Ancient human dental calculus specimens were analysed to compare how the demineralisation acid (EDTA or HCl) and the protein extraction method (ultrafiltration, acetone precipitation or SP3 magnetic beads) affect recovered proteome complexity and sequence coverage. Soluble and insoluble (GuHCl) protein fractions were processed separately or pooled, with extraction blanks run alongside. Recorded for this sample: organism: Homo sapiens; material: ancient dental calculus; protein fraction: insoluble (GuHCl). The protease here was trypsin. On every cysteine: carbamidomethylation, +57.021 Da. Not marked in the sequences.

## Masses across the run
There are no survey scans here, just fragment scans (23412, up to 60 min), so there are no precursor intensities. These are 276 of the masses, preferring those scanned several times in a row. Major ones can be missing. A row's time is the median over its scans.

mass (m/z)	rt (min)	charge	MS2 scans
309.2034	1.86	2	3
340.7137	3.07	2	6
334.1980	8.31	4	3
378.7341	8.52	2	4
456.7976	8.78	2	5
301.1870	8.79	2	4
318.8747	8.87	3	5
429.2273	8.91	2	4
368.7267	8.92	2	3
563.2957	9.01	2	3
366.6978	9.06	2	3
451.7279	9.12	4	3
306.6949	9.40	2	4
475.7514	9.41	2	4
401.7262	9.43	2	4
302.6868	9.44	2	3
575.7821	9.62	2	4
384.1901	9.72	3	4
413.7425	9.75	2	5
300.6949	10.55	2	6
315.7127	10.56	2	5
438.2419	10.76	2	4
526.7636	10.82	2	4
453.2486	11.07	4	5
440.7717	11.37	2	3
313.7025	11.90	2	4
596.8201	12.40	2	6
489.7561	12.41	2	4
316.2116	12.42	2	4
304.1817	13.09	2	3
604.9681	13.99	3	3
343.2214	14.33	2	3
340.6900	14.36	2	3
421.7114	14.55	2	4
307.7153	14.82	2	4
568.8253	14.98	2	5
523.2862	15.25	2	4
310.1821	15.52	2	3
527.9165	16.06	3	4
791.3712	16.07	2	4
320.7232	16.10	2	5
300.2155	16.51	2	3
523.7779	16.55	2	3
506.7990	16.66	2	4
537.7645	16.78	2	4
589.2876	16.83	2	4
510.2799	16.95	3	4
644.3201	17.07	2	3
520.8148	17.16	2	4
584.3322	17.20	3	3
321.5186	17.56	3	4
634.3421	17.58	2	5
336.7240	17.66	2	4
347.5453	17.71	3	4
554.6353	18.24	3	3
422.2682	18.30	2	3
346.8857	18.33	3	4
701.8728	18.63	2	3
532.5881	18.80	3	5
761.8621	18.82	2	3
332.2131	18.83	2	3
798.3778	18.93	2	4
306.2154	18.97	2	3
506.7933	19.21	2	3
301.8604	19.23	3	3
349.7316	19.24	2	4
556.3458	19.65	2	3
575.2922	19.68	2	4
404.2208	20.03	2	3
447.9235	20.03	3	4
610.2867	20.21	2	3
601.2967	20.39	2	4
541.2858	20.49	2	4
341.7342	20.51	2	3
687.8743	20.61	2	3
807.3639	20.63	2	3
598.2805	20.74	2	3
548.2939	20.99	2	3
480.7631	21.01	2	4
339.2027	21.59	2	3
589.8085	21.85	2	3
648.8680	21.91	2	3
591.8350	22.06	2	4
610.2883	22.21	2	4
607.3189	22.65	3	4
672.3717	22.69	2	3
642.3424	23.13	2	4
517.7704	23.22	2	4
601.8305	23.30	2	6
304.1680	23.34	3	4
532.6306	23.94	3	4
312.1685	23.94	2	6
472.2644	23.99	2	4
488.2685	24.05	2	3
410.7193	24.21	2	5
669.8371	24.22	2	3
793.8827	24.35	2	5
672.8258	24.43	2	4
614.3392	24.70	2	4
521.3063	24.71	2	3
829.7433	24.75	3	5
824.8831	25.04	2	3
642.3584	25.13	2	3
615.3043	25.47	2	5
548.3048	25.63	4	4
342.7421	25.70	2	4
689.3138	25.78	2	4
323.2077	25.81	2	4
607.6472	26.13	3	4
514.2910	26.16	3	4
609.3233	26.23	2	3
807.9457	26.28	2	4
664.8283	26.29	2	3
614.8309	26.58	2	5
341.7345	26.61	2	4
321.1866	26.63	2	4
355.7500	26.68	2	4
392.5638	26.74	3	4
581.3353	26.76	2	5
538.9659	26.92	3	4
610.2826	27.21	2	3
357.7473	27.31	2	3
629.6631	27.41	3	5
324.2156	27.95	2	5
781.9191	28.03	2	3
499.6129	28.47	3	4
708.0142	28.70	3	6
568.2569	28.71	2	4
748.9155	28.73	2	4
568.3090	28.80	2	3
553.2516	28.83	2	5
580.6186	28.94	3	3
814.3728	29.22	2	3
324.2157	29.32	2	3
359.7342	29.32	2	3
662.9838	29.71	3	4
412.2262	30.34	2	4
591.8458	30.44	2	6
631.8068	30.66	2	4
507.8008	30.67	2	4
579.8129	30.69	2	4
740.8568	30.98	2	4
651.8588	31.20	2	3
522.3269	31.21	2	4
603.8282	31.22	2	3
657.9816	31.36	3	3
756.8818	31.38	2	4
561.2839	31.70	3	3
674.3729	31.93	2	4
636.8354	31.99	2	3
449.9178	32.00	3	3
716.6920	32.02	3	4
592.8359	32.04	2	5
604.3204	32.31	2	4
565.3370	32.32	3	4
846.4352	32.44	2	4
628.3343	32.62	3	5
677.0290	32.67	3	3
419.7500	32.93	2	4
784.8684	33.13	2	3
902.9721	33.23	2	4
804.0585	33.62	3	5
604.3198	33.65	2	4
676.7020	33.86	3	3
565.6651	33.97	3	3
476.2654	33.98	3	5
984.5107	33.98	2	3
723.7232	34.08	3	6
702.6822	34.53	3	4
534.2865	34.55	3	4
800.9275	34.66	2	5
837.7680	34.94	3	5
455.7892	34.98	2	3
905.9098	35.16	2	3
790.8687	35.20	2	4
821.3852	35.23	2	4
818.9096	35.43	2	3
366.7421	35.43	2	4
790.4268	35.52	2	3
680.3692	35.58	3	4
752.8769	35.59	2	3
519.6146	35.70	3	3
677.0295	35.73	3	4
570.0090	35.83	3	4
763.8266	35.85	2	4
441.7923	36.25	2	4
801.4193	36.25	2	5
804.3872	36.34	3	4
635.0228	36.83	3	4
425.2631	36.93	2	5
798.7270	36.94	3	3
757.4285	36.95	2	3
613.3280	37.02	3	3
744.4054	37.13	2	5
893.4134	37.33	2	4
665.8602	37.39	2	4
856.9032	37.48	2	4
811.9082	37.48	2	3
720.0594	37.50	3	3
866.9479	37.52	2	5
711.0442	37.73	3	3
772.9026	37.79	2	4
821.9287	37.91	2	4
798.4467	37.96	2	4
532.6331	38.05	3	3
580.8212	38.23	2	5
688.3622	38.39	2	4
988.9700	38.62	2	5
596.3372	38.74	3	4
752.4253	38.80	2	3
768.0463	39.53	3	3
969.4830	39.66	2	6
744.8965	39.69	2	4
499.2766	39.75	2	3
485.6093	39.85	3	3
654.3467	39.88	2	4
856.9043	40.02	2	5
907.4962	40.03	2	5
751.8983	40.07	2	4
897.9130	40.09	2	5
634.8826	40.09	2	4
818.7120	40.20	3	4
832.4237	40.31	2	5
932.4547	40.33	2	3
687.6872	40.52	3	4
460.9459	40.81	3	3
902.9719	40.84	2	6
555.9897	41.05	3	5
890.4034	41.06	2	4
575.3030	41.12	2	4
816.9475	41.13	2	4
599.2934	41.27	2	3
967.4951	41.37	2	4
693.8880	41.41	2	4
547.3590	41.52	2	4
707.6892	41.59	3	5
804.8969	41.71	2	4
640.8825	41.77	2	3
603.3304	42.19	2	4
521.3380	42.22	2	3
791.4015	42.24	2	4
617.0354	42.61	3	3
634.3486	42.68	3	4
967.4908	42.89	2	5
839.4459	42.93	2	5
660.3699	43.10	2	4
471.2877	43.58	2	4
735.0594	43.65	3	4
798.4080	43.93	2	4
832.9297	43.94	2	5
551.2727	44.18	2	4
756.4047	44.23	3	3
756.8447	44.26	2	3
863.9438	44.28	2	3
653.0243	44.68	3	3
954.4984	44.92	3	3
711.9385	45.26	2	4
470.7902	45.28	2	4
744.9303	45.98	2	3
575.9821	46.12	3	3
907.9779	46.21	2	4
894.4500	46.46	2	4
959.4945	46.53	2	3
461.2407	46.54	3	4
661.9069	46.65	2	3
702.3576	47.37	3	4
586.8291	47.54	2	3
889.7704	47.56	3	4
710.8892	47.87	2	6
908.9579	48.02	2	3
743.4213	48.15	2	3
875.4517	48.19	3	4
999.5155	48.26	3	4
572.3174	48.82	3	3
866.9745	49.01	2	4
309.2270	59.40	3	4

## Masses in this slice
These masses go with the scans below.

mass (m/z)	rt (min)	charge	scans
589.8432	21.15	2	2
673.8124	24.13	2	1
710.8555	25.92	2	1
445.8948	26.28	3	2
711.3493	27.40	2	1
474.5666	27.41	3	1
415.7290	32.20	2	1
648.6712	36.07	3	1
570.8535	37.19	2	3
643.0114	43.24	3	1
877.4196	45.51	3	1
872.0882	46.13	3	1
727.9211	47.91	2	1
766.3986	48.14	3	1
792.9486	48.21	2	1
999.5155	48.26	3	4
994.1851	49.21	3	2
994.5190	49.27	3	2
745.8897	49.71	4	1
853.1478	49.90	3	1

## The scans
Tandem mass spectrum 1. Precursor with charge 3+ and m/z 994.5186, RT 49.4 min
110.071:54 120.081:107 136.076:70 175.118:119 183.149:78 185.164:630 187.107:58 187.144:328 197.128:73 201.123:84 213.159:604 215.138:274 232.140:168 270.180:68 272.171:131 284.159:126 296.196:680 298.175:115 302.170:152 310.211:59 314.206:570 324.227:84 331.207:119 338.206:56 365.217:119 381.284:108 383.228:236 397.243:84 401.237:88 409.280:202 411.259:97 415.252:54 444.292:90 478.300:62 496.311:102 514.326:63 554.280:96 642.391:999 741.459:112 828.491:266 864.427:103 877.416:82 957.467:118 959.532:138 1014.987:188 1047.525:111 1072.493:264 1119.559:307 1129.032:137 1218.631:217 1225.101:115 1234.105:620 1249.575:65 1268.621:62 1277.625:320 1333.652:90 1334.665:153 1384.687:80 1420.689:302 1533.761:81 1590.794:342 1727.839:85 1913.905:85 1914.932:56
What each peak is: y1 +R at 175.12; y2 +G at 232.14; y3 +V at 331.21; y4 +I at 444.29; y6 +PT at 642.39; y7 +V at 741.46; y9 +M(+15.99)A at 959.53; y10 +C at 1119.56; y11 +V at 1218.63; y12 +D at 1333.65; y13 +S at 1420.69; y14 +I at 1533.76; y15 +G at 1590.79; y16 +H at 1727.84; y16++ at 864.43; y17++ +W at 957.47; y18++ +D at 1014.99; y19++ +D at 1072.49; y20++ +L at 1129.03; y22++ +PL at 1234.11; y23++ +S at 1277.63; y25++ +TI at 1384.69; b2 +VL at 213.16; b3 +T at 314.21; b5 +IS at 514.33; y22-H2O++ at 1225.10; y23-H2O++ at 1268.62; b3-H2O at 296.20; b4-H2O at 409.28; b5-H2O at 496.31; a2 at 185.16; int. LT-CO at 187.14; int. VP at 197.13; int. IS at 201.12; int. LT at 215.14; int. IVG at 270.18; int. TIS-H2O at 284.16; int. ISP at 298.18; int. TIS at 302.17; int. PLL at 324.23; int. ISPL at 411.26; int. LTIS at 415.25; int. PLLDD at 554.28; imm(H) at 110.07; y12 isotope at 1334.67
Match: VLTISPLLDDWHGISDVCM(+15.99)AVPTIVGR with an M+1 precursor (confident, 99%)

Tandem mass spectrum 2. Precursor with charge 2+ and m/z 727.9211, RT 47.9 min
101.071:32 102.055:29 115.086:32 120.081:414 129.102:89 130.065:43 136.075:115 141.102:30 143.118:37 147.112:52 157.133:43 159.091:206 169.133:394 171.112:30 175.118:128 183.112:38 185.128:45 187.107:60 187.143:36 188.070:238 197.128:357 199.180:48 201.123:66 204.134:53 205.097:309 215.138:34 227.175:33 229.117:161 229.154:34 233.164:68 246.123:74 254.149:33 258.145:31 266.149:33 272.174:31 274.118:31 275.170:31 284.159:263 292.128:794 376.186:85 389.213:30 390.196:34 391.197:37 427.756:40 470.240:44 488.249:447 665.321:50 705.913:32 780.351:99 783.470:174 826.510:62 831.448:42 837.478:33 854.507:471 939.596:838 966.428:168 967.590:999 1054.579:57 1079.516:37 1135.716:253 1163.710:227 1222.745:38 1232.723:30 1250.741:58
What each peak is: y1 +W at 205.10; y2 +S at 292.13; y3 +V at 391.20; y4 +P at 488.25; b7 at 783.47; b8 +A at 854.51; b8++ at 427.76; b9 +I at 967.59; b11 +PV at 1163.71; b12 +S at 1250.74; y2-H2O at 274.12; y4-H2O at 470.24; b8-NH3 at 837.48; b12-H2O at 1232.72; a8 at 826.51; a9 at 939.60; a11 at 1135.72; a12 at 1222.75; int. LG-CO at 143.12; int. AI-CO at 157.13; int. PV-CO at 169.13; int. LG at 171.11; int. AI at 185.13; int. VS at 187.11; int. LT-CO at 187.14; int. PV at 197.13; int. LL-CO at 199.18; int. LT at 215.14; int. LL at 227.18; int. PVS-H2O at 266.15; int. PVS at 284.16; imm(E) at 102.06; imm(W) at 159.09
Match: RLLGLTEAIPVSW (confident, 99%)

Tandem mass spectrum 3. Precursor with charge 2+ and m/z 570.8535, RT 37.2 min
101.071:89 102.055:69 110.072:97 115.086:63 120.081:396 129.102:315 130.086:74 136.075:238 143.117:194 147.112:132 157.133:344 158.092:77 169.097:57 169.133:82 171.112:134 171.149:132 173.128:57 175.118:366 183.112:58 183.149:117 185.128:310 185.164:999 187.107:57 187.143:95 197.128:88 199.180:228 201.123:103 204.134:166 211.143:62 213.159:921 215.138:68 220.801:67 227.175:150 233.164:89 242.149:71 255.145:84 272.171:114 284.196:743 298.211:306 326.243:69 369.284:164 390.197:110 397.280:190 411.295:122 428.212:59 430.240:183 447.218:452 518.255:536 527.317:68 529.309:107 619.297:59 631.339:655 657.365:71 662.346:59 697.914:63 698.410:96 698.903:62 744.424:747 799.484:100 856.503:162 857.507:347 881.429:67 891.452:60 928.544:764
What each peak is: y1 +K at 147.11; y2 +G at 204.13; y4 +GE at 390.20; y5 +G at 447.22; y6 +A at 518.26; y7 +L at 631.34; y8 +I at 744.42; y9 +I at 857.51; y10 +A at 928.54; b2 +VL at 213.16; b3 +A at 284.20; b4 +I at 397.28; y1-H2O at 129.10; y1-NH3 at 130.09; y2-NH3 at 187.11; a2 at 185.16; a4 at 369.28; int. LA-CO at 157.13; int. LA at 185.13; int. II-CO at 199.18; int. II at 227.18; int. LAG at 242.15; int. LAI at 298.21; int. LAII at 411.30; imm(E) at 102.06
Match: VLAIILAGGEGK (confident, 99%)

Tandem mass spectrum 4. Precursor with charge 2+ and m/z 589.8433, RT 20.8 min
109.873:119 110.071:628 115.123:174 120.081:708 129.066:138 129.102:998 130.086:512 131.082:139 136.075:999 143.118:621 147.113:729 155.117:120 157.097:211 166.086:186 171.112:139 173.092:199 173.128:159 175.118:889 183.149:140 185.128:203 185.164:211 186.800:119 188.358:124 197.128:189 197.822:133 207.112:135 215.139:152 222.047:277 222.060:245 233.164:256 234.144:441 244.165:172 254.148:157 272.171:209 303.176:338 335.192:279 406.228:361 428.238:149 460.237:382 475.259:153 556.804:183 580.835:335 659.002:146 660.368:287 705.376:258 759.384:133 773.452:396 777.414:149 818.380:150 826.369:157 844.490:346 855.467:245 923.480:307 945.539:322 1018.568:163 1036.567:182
What each peak is: y1 +K at 147.11; y2 +S at 234.14; y3 +T at 335.19; y4 +A at 406.23; b6 at 660.37; b7 +I at 773.45; b8 +A at 844.49; b9 +T at 945.54; y1-H2O at 129.10; y1-NH3 at 130.09; precursor-H2O++ at 580.84; imm(F) at 120.08
Match: KLFAEAIATSK (confident, 98%)

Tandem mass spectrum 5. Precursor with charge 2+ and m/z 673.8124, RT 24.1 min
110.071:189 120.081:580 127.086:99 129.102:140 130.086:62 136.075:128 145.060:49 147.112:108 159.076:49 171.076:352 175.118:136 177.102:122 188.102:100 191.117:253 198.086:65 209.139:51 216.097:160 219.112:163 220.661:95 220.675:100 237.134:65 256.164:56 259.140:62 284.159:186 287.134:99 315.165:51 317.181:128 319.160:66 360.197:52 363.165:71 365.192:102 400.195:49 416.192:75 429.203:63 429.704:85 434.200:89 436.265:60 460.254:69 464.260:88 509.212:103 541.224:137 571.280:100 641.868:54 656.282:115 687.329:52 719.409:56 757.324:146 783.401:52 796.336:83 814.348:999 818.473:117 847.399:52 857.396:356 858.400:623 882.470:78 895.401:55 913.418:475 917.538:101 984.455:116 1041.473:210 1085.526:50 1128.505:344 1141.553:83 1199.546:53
What each peak is: y1 +R at 175.12; y4 +SCS at 509.21; y5 +F at 656.28; y6 +T at 757.32; y7 +G at 814.35; y8 +V at 913.42; y9 +A at 984.46; y10 +G at 1041.47; y11 +S at 1128.51; y12 +A at 1199.55; b2 +FA at 219.11; b4 +SG at 363.17; b5 +A at 434.20; y7-H2O at 796.34; y8-H2O at 895.40; b5-H2O at 416.19; a2 at 191.12; int. SG at 145.06; int. AS at 159.08; int. ASG-H2O at 198.09; int. ASG at 216.10; int. ASGA at 287.13; int. SGAV at 315.17; imm(F) at 120.08
Match: FASGAVGTFSCSR (confident, 99%)

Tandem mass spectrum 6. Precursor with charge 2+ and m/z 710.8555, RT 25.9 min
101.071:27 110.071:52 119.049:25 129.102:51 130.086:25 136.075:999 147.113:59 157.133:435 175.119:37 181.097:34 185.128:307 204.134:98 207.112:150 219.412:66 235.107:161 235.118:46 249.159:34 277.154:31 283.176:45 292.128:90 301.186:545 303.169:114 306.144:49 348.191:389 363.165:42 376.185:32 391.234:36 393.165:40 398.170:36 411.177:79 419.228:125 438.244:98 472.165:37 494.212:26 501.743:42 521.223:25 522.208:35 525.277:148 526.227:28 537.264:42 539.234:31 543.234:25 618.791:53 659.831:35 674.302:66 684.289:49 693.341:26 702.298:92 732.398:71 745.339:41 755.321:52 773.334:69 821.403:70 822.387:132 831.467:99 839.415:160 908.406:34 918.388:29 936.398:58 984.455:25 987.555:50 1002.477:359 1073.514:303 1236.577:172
What each peak is: y1 +K at 147.11; y2 +G at 204.13; y3 +P at 301.19; y4 +H at 438.24; y5 +S at 525.28; y7 +QW at 839.42; y8 +Y at 1002.48; y8++ at 501.74; y9 +A at 1073.51; y9++ at 537.26; y10 +Y at 1236.58; y10++ at 618.79; b2 +AL at 185.13; b3 +Y at 348.19; b4 +A at 419.23; y1-H2O at 129.10; y1-NH3 at 130.09; y3-H2O at 283.18; y6-H2O at 693.34; y7-H2O at 821.40; y7-NH3 at 822.39; a2 at 157.13; a4 at 391.23; int. YA-CO at 207.11; int. YA at 235.11; int. HP at 235.12; int. LY-CO at 249.16; int. LY at 277.15; int. YQ at 292.13; int. AYQ at 363.17; int. WSH-H2O at 393.17; int. YAY at 398.17; int. WSH at 411.18; int. YAYQ at 526.23; int. QWSH at 539.23; imm(Q) at 101.07; imm(H) at 110.07; imm(Y) at 136.08
Match: ALYAYQWSHPGK (confident, 99%)

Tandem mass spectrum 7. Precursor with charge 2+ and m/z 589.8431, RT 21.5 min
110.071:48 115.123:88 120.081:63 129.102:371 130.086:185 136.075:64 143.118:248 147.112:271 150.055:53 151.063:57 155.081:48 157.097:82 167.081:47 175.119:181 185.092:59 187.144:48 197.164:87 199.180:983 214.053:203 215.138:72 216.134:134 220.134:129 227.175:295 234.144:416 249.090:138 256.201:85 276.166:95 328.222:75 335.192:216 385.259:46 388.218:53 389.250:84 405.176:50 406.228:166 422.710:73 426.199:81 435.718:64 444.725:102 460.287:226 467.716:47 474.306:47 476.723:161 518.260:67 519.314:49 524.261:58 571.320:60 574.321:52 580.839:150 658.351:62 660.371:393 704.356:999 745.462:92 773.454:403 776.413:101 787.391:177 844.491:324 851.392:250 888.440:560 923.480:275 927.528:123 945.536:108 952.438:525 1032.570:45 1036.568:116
The same precursor as scan 4. The peaks in common include scan 4's b6, b7, b8, b9, y1, y2, y3 and y4.
What each peak is: y1 +K at 147.11; y2 +S at 234.14; y3 +T at 335.19; y4 +A at 406.23; y5 +I at 519.31; b3 +KLF at 389.25; b4 +A at 460.29; b6 +EA at 660.37; b7 +I at 773.45; b8 +A at 844.49; b9 +T at 945.54; b10 +S at 1032.57; y1-H2O at 129.10; y1-NH3 at 130.09; y2-H2O at 216.13; y4-H2O at 388.22; b5-H2O at 571.32; b9-H2O at 927.53; a7 at 745.46; precursor-H2O++ at 580.84; imm(F) at 120.08
Match: KLFAEAIATSK (confident, 99%)
Probably co-isolated: LITM(+15.99)DEALTR (2+), giving y1 at 175.12; b2 at 227.18; y2 at 276.17; b3 at 328.22; y6 at 704.36; y7 at 851.39; y8 at 952.44

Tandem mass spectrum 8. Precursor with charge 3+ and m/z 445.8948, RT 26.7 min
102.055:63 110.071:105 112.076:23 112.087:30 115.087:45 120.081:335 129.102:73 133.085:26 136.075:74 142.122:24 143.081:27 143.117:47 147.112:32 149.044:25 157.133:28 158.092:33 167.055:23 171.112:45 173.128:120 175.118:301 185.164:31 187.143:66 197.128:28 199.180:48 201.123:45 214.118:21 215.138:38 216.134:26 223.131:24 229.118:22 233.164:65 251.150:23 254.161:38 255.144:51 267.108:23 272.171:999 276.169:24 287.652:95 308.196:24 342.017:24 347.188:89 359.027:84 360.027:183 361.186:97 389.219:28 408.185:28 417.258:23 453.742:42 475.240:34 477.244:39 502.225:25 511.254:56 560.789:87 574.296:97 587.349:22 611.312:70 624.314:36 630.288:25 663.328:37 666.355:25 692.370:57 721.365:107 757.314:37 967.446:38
What each peak is: y1 +R at 175.12; y2 +P at 272.17; y4 +DD at 502.23; b3 +PPL at 308.20; b4++ +H at 223.13; b5 +E at 574.30; b5++ at 287.65; b6 +F at 721.37; b6++ at 361.19; b8++ +LD at 475.24; y1-NH3 at 158.09; y2-H2O at 254.16; y2-NH3 at 255.14; int. LD-CO at 201.12; int. LD at 229.12; int. LH at 251.15; int. HE at 267.11; int. PLHE at 477.24; int. PLHEF at 624.31; imm(E) at 102.06; imm(H) at 110.07; imm(R-NH3) at 112.09; imm(F) at 120.08
Match: PPLHEFLDDPR (confident, 99%)

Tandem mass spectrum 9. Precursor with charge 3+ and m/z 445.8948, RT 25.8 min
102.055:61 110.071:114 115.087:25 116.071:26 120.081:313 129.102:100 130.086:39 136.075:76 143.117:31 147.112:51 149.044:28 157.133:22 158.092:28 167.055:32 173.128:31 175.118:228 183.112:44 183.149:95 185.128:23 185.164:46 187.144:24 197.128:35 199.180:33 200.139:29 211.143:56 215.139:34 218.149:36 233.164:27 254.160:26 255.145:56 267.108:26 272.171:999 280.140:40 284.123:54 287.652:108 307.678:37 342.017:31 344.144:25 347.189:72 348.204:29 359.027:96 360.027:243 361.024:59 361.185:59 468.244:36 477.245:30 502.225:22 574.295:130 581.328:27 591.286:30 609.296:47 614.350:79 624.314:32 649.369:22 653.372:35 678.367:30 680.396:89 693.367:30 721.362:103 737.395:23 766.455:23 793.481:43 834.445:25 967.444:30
The same precursor as scan 8. Recurring here: that scan's b5, b5++, b6, b6++, y1, y2 and y4.
What each peak is: y1 +R at 175.12; y2 +P at 272.17; y4 +DD at 502.23; b5 at 574.30; b5++ at 287.65; b6 +F at 721.36; b6++ at 361.19; b7 +L at 834.45; y1-NH3 at 158.09; y2-H2O at 254.16; y2-NH3 at 255.15; a6 at 693.37; int. PL-CO at 183.15; int. PL at 211.14; int. HE at 267.11; int. LDD at 344.14; int. PLH at 348.20; int. PLHE at 477.25; int. PLHEF at 624.31; int. PLHEFL at 737.40; imm(E) at 102.06; imm(H) at 110.07; imm(F) at 120.08
Match: PPLHEFLDDPR (confident, 98%)

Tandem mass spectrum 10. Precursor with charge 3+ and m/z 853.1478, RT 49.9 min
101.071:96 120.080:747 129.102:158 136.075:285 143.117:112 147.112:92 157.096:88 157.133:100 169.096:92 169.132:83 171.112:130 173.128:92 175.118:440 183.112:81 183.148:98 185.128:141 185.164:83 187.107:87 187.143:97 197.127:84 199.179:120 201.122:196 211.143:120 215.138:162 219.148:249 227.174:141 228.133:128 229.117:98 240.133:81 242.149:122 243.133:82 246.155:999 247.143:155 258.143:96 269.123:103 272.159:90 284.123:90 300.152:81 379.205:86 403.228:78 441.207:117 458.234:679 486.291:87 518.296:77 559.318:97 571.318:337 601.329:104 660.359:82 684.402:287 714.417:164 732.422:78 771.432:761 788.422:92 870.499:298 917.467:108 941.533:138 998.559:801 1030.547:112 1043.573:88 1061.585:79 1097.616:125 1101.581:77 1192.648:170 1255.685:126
What each peak is: y1 +R at 175.12; y2 +A at 246.16; y4 +PD at 458.23; y5 +I at 571.32; y6 +L at 684.40; y7 +S at 771.43; y8 +V at 870.50; y9 +A at 941.53; y10 +G at 998.56; y11 +V at 1097.62; y13 +GT at 1255.69; b2 +VF at 247.14; b5 +TGL at 518.30; b7 +TL at 732.42; b10 +LDT at 1061.59; y4-NH3 at 441.21; b6-H2O at 601.33; b7-H2O at 714.42; b10-H2O at 1043.57; a2 at 219.15; int. VG-CO at 129.10; int. GL-CO at 143.12; int. VG at 157.10; int. VS-H2O at 169.10; int. GL at 171.11; int. TV-CO at 173.13; int. TV-H2O at 183.11; int. IP-CO at 183.15; int. VS at 187.11; int. LT-CO at 187.14; int. LT-H2O at 197.13; int. LL-CO at 199.18; int. TV at 201.12; int. IP at 211.14; int. LT at 215.14; int. LL at 227.17; int. VGA at 228.13; int. LD at 229.12; int. GTV-H2O at 240.13; int. IQ at 242.15; int. GTV at 258.14; int. TGL at 272.16; int. PDA at 284.12; imm(Q) at 101.07; imm(F) at 120.08
Match: VFTGLTLLDTIQGTVGAVSLIPDAR (confident, 99%)

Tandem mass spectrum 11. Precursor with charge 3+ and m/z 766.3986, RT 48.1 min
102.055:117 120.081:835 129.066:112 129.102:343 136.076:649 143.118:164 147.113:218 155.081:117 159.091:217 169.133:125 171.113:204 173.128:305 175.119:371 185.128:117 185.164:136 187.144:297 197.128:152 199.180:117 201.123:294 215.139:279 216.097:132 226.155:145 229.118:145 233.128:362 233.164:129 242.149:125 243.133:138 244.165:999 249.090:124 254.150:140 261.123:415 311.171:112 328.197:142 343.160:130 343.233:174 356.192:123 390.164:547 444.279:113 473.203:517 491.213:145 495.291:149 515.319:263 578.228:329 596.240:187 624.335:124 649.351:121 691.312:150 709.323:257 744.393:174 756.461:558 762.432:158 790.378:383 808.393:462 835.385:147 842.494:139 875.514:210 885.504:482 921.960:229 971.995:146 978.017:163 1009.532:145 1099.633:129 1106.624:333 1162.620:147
What each peak is: y1 +R at 175.12; y11 at 1162.62; y17++ at 921.96; b2 +AG at 129.07; b5 +AGV at 356.19; a5 at 328.20; imm(Y) at 136.08
Match: AGAGVVPDLMSHGADLAQYIVGR (doubtful, 20%) / AGAGVVPDLMSHGAD(+14.02)LAQYVVGR (doubtful, 15%)

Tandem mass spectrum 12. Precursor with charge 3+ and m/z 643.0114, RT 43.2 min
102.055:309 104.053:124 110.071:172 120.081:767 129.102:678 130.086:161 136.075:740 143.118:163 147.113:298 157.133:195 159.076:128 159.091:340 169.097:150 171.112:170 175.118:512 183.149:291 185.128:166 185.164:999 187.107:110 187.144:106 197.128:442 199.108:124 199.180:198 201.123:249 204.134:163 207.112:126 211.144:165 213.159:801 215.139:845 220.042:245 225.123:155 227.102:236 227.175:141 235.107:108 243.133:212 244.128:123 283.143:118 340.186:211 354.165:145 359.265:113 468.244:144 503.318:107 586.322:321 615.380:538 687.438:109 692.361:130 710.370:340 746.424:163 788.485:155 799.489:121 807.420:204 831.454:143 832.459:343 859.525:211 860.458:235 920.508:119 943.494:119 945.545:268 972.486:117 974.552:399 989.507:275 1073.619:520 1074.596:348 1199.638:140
What each peak is: y1 +K at 147.11; y3 +LV at 359.27; y6 +GAQ at 615.38; y7 +M at 746.42; y8 +N at 860.46; y9 +E at 989.51; y11 +PI at 1199.64; b2 +EI at 243.13; y1-H2O at 129.10; y1-NH3 at 130.09; y9-NH3 at 972.49; b2-H2O at 225.12; b3-H2O at 354.17; b6-H2O at 710.37; b7-H2O at 807.42; b8-H2O at 920.51; a1 at 102.06; a2 at 215.14; int. PIE at 340.19; imm(M) at 104.05
Match: EIELKDPIENMGAQLVK (confident, 99%)

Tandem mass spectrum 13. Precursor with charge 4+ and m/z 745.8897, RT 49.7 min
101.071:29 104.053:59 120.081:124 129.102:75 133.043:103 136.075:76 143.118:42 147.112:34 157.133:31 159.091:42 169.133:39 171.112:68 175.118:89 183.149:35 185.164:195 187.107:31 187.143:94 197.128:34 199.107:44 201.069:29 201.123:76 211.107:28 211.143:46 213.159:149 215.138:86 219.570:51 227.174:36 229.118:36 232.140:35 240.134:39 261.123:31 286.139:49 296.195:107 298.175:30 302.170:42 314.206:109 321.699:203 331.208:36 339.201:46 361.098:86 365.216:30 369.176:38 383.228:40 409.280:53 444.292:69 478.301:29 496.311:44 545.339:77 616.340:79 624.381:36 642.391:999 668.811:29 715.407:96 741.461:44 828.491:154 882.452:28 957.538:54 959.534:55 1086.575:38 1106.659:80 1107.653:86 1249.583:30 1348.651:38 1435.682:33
What each peak is: y1 +R at 175.12; y2 +G at 232.14; y3 +V at 331.21; y4 +I at 444.29; y5 +T at 545.34; y6 +P at 642.39; y6++ at 321.70; y7 +V at 741.46; y9 +M(+15.99)A at 959.53; b2 +VL at 213.16; b3 +T at 314.21; y6-H2O at 624.38; b3-H2O at 296.20; b4-H2O at 409.28; b5-H2O at 496.31; a2 at 185.16; int. GI-CO at 143.12; int. VP-CO at 169.13; int. GI at 171.11; int. PL-CO at 183.15; int. LT-CO at 187.14; int. VP at 197.13; int. PT at 199.11; int. IS at 201.12; int. PL at 211.14; int. LT at 215.14; int. LL at 227.17; int. LD at 229.12; int. ISP at 298.18; int. TIS at 302.17; imm(M) at 104.05; imm(C(cam)) at 133.04; imm(W) at 159.09
Match: VLTISPLLDDWHGISDVCM(+15.99)AVPTIVGR (fairly confident, 90%)

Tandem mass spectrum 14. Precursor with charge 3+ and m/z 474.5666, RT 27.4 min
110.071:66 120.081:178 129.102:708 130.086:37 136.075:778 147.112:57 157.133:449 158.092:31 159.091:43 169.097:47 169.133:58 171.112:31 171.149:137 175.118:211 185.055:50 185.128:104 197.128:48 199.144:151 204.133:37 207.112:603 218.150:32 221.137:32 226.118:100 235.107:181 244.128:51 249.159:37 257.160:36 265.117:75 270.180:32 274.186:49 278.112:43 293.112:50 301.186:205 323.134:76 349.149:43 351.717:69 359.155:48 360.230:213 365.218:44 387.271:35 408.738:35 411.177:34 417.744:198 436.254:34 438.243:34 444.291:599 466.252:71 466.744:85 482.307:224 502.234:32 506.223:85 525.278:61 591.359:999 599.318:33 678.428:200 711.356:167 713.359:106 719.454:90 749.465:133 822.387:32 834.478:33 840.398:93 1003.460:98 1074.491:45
Against scan 6, the neutral mass is about 0.98 Da heavier. Recurring here: that scan's b2, y1, y2, y3, y4 and y5. Shifted by that mass, divided by the ion's charge: that scan's y7 to 840.40, y8 to 1003.46, y8++ to 502.23, y9 to 1074.49.
What each peak is: y1 +K at 147.11; y2 +G at 204.13; y3 +P at 301.19; y4 +H at 438.24; y5 +S at 525.28; y6 +W at 711.36; y7 +Q(+0.98) at 840.40; y8 +Y at 1003.46; y8++ at 502.23; y9 +A at 1074.49; b2 +AL at 185.13; y1-H2O at 129.10; y1-NH3 at 130.09; y7-H2O at 822.39; a2 at 157.13; int. WSH at 411.18; imm(H) at 110.07; imm(Y) at 136.08; imm(W) at 159.09
Match: ALYAYQ(+0.98)WSHPGK (confident, 99%)

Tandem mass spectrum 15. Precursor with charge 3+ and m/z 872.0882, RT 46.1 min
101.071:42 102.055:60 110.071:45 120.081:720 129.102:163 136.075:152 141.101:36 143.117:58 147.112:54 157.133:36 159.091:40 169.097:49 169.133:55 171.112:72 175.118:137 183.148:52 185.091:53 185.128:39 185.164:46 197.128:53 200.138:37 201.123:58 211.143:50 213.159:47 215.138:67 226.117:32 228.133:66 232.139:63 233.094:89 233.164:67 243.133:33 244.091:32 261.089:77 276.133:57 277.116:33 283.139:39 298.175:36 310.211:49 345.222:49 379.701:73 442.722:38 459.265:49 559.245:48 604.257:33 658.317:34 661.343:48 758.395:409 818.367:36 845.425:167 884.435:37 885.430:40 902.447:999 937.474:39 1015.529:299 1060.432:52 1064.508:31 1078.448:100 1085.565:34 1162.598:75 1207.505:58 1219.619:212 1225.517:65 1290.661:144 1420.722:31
What each peak is: y1 +R at 175.12; y2 +G at 232.14; y3 +L at 345.22; y4 +N at 459.27; y6 +AM at 661.34; y7 +P at 758.40; y7++ at 379.70; y8 +S at 845.43; y9 +G at 902.45; y10 +I at 1015.53; y11 +F at 1162.60; y12 +G at 1219.62; y13 +A at 1290.66; b2 +EM at 261.09; b9 at 1078.45; b10 +F at 1225.52; y9-H2O at 884.44; y9-H2O++ at 442.72; b9-H2O at 1060.43; b10-H2O at 1207.51; b10-H2O++ at 604.26; a1 at 102.06; a2 at 233.09; int. PA-CO at 141.10; int. VA-CO at 143.12; int. PA at 169.10; int. VA at 171.11; int. SP at 185.09; int. NL-CO at 200.14; int. NL at 228.13; int. NE at 244.09; int. AGF at 276.13; int. EF at 277.12; int. PAN at 283.14; int. PANEF at 559.25; int. PANEFV at 658.32; imm(F) at 120.08; imm(Y) at 136.08; y9-H2O isotope at 885.43
Match: EMYDKPANEFVAGFIGSPAMNLGR (confident, 99%)

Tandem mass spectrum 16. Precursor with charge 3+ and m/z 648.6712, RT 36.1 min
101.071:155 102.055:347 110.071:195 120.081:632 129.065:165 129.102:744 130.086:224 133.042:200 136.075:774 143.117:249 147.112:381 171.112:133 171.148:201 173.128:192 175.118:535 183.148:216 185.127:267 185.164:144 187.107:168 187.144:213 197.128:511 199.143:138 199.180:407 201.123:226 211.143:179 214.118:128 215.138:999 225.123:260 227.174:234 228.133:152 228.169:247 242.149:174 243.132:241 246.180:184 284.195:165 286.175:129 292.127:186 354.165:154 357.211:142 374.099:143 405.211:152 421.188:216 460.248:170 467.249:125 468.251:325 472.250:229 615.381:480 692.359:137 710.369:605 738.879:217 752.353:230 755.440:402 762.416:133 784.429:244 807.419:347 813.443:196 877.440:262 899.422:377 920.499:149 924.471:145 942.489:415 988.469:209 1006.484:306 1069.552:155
Compared with scan 12, this peptide measures about 16.98 Da heavier. The peaks in common include that scan's b2, y1 and y6. Shifted by that mass: scan 12's y8 to 877.44, y9 to 1006.48.
What each peak is: y1 +K at 147.11; y2 +V at 246.18; y6 at 615.38; y7 +M(+15.99) at 762.42; y8 +N(+0.98) at 877.44; y9 +E at 1006.48; b2 +EI at 243.13; y1-H2O at 129.10; y1-NH3 at 130.09; y2-H2O at 228.17; y8-CH4SO at 813.44; y9-CH4SO at 942.49; y9-H2O at 988.47; b2-H2O at 225.12; b3-H2O at 354.17; b4-H2O at 467.25; b6-H2O at 710.37; b7-H2O at 807.42; b8-H2O at 920.50; a1 at 102.06; a2 at 215.14; int. LKD at 357.21; imm(Q) at 101.07
Match: EIELKDPIEN(+0.98)M(+15.99)GAQLVK (fairly confident, 90%)

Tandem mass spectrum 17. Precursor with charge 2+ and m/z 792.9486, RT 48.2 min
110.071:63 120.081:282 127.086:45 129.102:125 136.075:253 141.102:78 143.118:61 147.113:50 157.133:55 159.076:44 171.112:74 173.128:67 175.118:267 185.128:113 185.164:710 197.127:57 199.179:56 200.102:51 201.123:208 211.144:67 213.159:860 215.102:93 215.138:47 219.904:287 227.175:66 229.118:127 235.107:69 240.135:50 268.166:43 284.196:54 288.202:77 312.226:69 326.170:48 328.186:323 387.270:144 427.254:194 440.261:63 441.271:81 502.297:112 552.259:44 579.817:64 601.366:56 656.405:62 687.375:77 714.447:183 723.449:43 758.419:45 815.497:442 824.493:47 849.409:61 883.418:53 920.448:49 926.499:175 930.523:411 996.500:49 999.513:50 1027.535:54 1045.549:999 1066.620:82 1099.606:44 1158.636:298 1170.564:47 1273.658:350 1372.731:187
What each peak is: y1 +R at 175.12; y2 +L at 288.20; y3 +V at 387.27; y4 +D at 502.30; y5 +V at 601.37; y6 +L at 714.45; y7 +T at 815.50; y8 +D at 930.52; y9 +N(+0.98) at 1045.55; y10 +L at 1158.64; y10++ at 579.82; y11 +D at 1273.66; y12 +V at 1372.73; b2 +VL at 213.16; b3 +V at 312.23; b4 +D at 427.25; y9-H2O at 1027.54; a2 at 185.16; int. TL-H2O at 197.13; int. DL-CO at 201.12; int. VD at 215.10; int. TL at 215.14; int. DL at 229.12; int. LVD at 328.19; int. LVDL at 441.27
Match: VLVDLN(+0.98)DTLVDVLR (confident, 99%)

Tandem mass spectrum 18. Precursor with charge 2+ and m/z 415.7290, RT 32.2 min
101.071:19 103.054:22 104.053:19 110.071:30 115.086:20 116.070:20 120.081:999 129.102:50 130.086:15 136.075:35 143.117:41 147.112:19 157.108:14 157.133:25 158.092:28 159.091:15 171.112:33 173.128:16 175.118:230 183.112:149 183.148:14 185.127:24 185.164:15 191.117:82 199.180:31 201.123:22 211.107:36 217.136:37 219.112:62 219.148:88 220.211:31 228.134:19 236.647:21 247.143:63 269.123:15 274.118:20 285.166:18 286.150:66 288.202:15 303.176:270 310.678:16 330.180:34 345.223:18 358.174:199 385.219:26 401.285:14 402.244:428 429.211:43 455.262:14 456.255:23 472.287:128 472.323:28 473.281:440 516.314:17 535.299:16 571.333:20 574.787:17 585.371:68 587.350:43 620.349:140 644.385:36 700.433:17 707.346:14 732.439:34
What each peak is: y1 +R at 175.12; y2 +Q at 303.18; y3 +V at 402.24; y4 +A at 473.28; y5 +F at 620.35; y5++ at 310.68; b2 +(-17.03)-QV at 211.11; b3 +F at 358.17; b4 +A at 429.21; y1-H2O at 157.11; y1-NH3 at 158.09; y2-H2O at 285.17; y2-NH3 at 286.15; y3-NH3 at 385.22; y4-NH3 at 456.26; a2 at 183.11; a3 at 330.18; int. AV-CO at 143.12; int. AV at 171.11; int. FA-CO at 191.12; int. FA at 219.11; int. VF-CO at 219.15; int. VQ at 228.13; int. VF at 247.14; imm(Q) at 101.07; imm(F) at 120.08
Match: (-17.03)-QVFAVQR (leaning, 80%)

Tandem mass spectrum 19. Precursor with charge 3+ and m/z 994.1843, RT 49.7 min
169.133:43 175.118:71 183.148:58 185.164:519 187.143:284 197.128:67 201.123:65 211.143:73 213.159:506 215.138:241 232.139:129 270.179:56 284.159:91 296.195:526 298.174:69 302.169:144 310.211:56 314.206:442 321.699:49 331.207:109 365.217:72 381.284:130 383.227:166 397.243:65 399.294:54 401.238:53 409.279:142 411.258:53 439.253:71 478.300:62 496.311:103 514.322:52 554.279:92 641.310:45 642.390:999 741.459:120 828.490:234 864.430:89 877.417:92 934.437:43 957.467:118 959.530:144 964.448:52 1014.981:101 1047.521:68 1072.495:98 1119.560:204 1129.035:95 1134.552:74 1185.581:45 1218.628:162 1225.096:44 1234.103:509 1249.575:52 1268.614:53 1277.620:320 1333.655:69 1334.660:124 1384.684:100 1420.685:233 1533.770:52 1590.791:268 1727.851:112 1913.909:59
Same neutral mass as scan 13, at another charge and at about the same time. The peaks in common include scan 13's b3, y1, y2, y3, y6, y6++, y7 and y9.
What each peak is: y1 +R at 175.12; y2 +G at 232.14; y3 +V at 331.21; y6 +PTI at 642.39; y6++ at 321.70; y7 +V at 741.46; y9 +M(+15.99)A at 959.53; y10 +C at 1119.56; y11 +V at 1218.63; y12 +D at 1333.66; y13 +S at 1420.69; y14 +I at 1533.77; y15 +G at 1590.79; y16 +H at 1727.85; y16++ at 864.43; y17++ +W at 957.47; y18++ +D at 1014.98; y19++ +D at 1072.50; y20++ +L at 1129.04; y21++ +L at 1185.58; y22++ +P at 1234.10; y23++ +S at 1277.62; y25++ +TI at 1384.68; b2 +VL at 213.16; b3 +T at 314.21; b5 +IS at 514.32; y22-H2O++ at 1225.10; y23-H2O++ at 1268.61; b3-H2O at 296.20; b4-H2O at 409.28; b5-H2O at 496.31; a2 at 185.16; int. VP-CO at 169.13; int. PL-CO at 183.15; int. LT-CO at 187.14; int. VP at 197.13; int. IS at 201.12; int. PL at 211.14; int. LT at 215.14; int. IVG at 270.18; int. TIS-H2O at 284.16; int. ISP at 298.17; int. TIS at 302.17; int. ISPL at 411.26; int. PLLD at 439.25; int. PLLDD at 554.28
Match: VLTISPLLDDWHGISDVCM(+15.99)AVPTIVGR (confident, 99%)

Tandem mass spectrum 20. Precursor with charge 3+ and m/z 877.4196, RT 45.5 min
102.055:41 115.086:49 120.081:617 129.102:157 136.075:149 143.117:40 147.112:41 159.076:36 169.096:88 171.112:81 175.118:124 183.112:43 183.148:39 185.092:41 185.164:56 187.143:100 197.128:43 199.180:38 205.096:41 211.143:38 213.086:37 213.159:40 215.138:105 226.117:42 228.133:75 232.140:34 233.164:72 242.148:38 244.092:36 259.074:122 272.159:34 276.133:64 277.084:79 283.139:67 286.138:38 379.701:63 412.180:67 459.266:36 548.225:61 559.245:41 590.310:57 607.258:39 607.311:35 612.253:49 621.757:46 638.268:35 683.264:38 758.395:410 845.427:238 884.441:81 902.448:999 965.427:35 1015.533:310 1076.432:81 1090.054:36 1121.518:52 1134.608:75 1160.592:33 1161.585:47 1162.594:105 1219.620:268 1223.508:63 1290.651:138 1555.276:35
Relative to scan 15, the neutral mass is about 15.99 Da heavier. The peaks in common include scan 15's y7, y7++, y8, y9, y10, y11, y12 and y13. Shifted by that mass: scan 15's b2 to 277.08.
What each peak is: y1 +R at 175.12; y2 +G at 232.14; y4 +NL at 459.27; y5 +M at 590.31; y7 +PA at 758.40; y7++ at 379.70; y8 +S at 845.43; y9 +G at 902.45; y10 +I at 1015.53; y11 +F at 1162.59; y12 +G at 1219.62; y13 +A at 1290.65; b2 +EM(+15.99) at 277.08; b5 +YDK at 683.26; y9-H2O at 884.44; b2-CH4SO at 213.09; b2-H2O at 259.07; b9-H2O at 1076.43; b10-H2O at 1223.51; b10-H2O++ at 612.25; a1 at 102.06; int. VA-CO at 143.12; int. PA at 169.10; int. VA at 171.11; int. SP at 185.09; int. GF at 205.10; int. NL at 228.13; int. NE at 244.09; int. AGF at 276.13; int. PAN at 283.14; int. PANE at 412.18; imm(F) at 120.08; imm(Y) at 136.08
Match: EM(+15.99)YDKPANEFVAGFIGSPAMNLGR (confident, 99%)

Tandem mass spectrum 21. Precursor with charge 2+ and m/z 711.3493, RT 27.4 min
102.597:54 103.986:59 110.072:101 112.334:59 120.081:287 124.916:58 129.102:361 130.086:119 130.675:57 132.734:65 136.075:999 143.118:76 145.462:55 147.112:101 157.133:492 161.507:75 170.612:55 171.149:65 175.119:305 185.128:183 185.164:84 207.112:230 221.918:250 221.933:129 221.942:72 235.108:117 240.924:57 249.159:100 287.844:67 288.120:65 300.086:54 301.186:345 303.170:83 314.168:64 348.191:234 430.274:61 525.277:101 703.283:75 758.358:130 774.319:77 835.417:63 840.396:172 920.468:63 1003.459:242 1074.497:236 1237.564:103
Same neutral mass as scan 14, at another charge and at about the same time. Shared peaks include scan 14's b2, y1, y3, y5, y7, y8 and y9.
What each peak is: y1 +K at 147.11; y3 +PG at 301.19; y5 +SH at 525.28; y7 +Q(+0.98)W at 840.40; y8 +Y at 1003.46; y9 +A at 1074.50; y10 +Y at 1237.56; b2 +AL at 185.13; b3 +Y at 348.19; y1-H2O at 129.10; y1-NH3 at 130.09; a2 at 157.13; int. YA-CO at 207.11; int. YA at 235.11; imm(H) at 110.07; imm(Y) at 136.08
Match: ALYAYQ(+0.98)WSHPGK (confident, 98%)

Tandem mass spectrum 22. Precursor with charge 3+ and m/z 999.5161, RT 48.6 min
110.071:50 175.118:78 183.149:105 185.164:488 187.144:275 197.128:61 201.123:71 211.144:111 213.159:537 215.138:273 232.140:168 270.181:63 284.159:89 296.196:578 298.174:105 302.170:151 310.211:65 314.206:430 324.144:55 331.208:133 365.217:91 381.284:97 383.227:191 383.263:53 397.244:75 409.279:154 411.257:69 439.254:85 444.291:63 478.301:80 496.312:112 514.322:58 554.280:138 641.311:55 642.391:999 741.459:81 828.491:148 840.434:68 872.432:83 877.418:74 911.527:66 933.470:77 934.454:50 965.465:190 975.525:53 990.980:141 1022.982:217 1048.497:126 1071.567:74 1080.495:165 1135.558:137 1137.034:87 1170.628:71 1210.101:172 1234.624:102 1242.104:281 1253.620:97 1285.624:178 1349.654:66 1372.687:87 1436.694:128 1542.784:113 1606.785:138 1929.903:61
Against scan 19, this peptide measures about 16.00 Da heavier. Shared peaks include that scan's b2, b3, b5, y1, y2, y3, y6 and y7. Moved by the same mass: scan 19's y9 to 975.53, y10 to 1135.56, y11 to 1234.62, y12 to 1349.65, y13 to 1436.69.
What each peak is: y1 +R at 175.12; y2 +G at 232.14; y3 +V at 331.21; y4 +I at 444.29; y6 +PT at 642.39; y7 +V at 741.46; y9 +M(+31.99)A at 975.53; y10 +C at 1135.56; y11 +V at 1234.62; y12 +D at 1349.65; y13 +S at 1436.69; y15 +GI at 1606.79; y16++ +H at 872.43; y17++ +W at 965.47; y18++ +D at 1022.98; y19++ +D at 1080.50; y20++ +L at 1137.03; y22++ +PL at 1242.10; y23++ +S at 1285.62; b2 +VL at 213.16; b3 +T at 314.21; b5 +IS at 514.32; b3-H2O at 296.20; b4-H2O at 409.28; b5-H2O at 496.31; a2 at 185.16; int. PL-CO at 183.15; int. LT-CO at 187.14; int. VP at 197.13; int. IS at 201.12; int. PL at 211.14; int. LT at 215.14; int. IVG at 270.18; int. TIS-H2O at 284.16; int. ISP at 298.17; int. TIS at 302.17; int. WH at 324.14; int. ISPL at 411.26; int. PLLD at 439.25; int. PLLDD at 554.28; imm(H) at 110.07
Match: VLTISPLLDDWHGISDVCM(+31.99)AVPTIVGR (fairly confident, 90%)

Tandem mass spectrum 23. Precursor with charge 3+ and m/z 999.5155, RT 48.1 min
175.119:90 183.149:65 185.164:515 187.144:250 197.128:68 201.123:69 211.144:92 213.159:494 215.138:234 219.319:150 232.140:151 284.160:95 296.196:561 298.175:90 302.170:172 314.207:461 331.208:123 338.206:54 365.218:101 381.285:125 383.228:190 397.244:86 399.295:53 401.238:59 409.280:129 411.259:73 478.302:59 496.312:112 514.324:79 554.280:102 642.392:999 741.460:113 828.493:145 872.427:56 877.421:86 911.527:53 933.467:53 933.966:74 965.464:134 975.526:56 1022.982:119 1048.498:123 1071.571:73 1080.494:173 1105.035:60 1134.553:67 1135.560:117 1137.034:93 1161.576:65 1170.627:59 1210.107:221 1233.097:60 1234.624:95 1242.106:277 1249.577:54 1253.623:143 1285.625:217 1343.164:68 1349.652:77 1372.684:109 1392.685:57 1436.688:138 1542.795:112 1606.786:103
The same precursor as scan 22. Recurring here: that scan's y15, y16++, y17++, y18++, y19++, y20++, y22++ and y23++.
What each peak is: y1 +R at 175.12; y2 +G at 232.14; y3 +V at 331.21; y6 +PTI at 642.39; y7 +V at 741.46; y9 +M(+31.99)A at 975.53; y10 +C at 1135.56; y11 +V at 1234.62; y12 +D at 1349.65; y13 +S at 1436.69; y15 +GI at 1606.79; y16++ +H at 872.43; y17++ +W at 965.46; y18++ +D at 1022.98; y19++ +D at 1080.49; y20++ +L at 1137.03; y22++ +PL at 1242.11; y23++ +S at 1285.63; y25++ +TI at 1392.69; b2 +VL at 213.16; b3 +T at 314.21; b5 +IS at 514.32; y22-H2O++ at 1233.10; b3-H2O at 296.20; b4-H2O at 409.28; b5-H2O at 496.31; a2 at 185.16; int. PL-CO at 183.15; int. LT-CO at 187.14; int. VP at 197.13; int. IS at 201.12; int. PL at 211.14; int. LT at 215.14; int. TIS-H2O at 284.16; int. ISP at 298.18; int. TIS at 302.17; int. ISPL at 411.26; int. PLLDD at 554.28
Match: VLTISPLLDDWHGISDVCM(+31.99)AVPTIVGR (fairly confident, 90%)

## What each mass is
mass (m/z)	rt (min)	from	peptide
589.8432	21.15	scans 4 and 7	KLFAEAIATSK
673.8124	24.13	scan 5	FASGAVGTFSCSR
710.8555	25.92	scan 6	ALYAYQWSHPGK
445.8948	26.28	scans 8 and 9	PPLHEFLDDPR
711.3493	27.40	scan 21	ALYAYQ(+0.98)WSHPGK
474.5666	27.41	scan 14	ALYAYQ(+0.98)WSHPGK
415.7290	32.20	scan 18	(-17.03)-QVFAVQR (uncertain)
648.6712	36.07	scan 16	EIELKDPIEN(+0.98)M(+15.99)GAQLVK
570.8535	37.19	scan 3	VLAIILAGGEGK
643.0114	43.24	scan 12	EIELKDPIENMGAQLVK
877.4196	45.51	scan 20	EM(+15.99)YDKPANEFVAGFIGSPAMNLGR
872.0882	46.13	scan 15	EMYDKPANEFVAGFIGSPAMNLGR
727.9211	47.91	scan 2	RLLGLTEAIPVSW
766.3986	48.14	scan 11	AGAGVVPDLMSHGADLAQYIVGR (only a guess)
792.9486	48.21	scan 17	VLVDLN(+0.98)DTLVDVLR
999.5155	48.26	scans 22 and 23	VLTISPLLDDWHGISDVCM(+31.99)AVPTIVGR
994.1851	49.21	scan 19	VLTISPLLDDWHGISDVCM(+15.99)AVPTIVGR
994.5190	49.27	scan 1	VLTISPLLDDWHGISDVCM(+15.99)AVPTIVGR with an M+1 precursor
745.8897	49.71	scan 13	VLTISPLLDDWHGISDVCM(+15.99)AVPTIVGR
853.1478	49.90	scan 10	VFTGLTLLDTIQGTVGAVSLIPDAR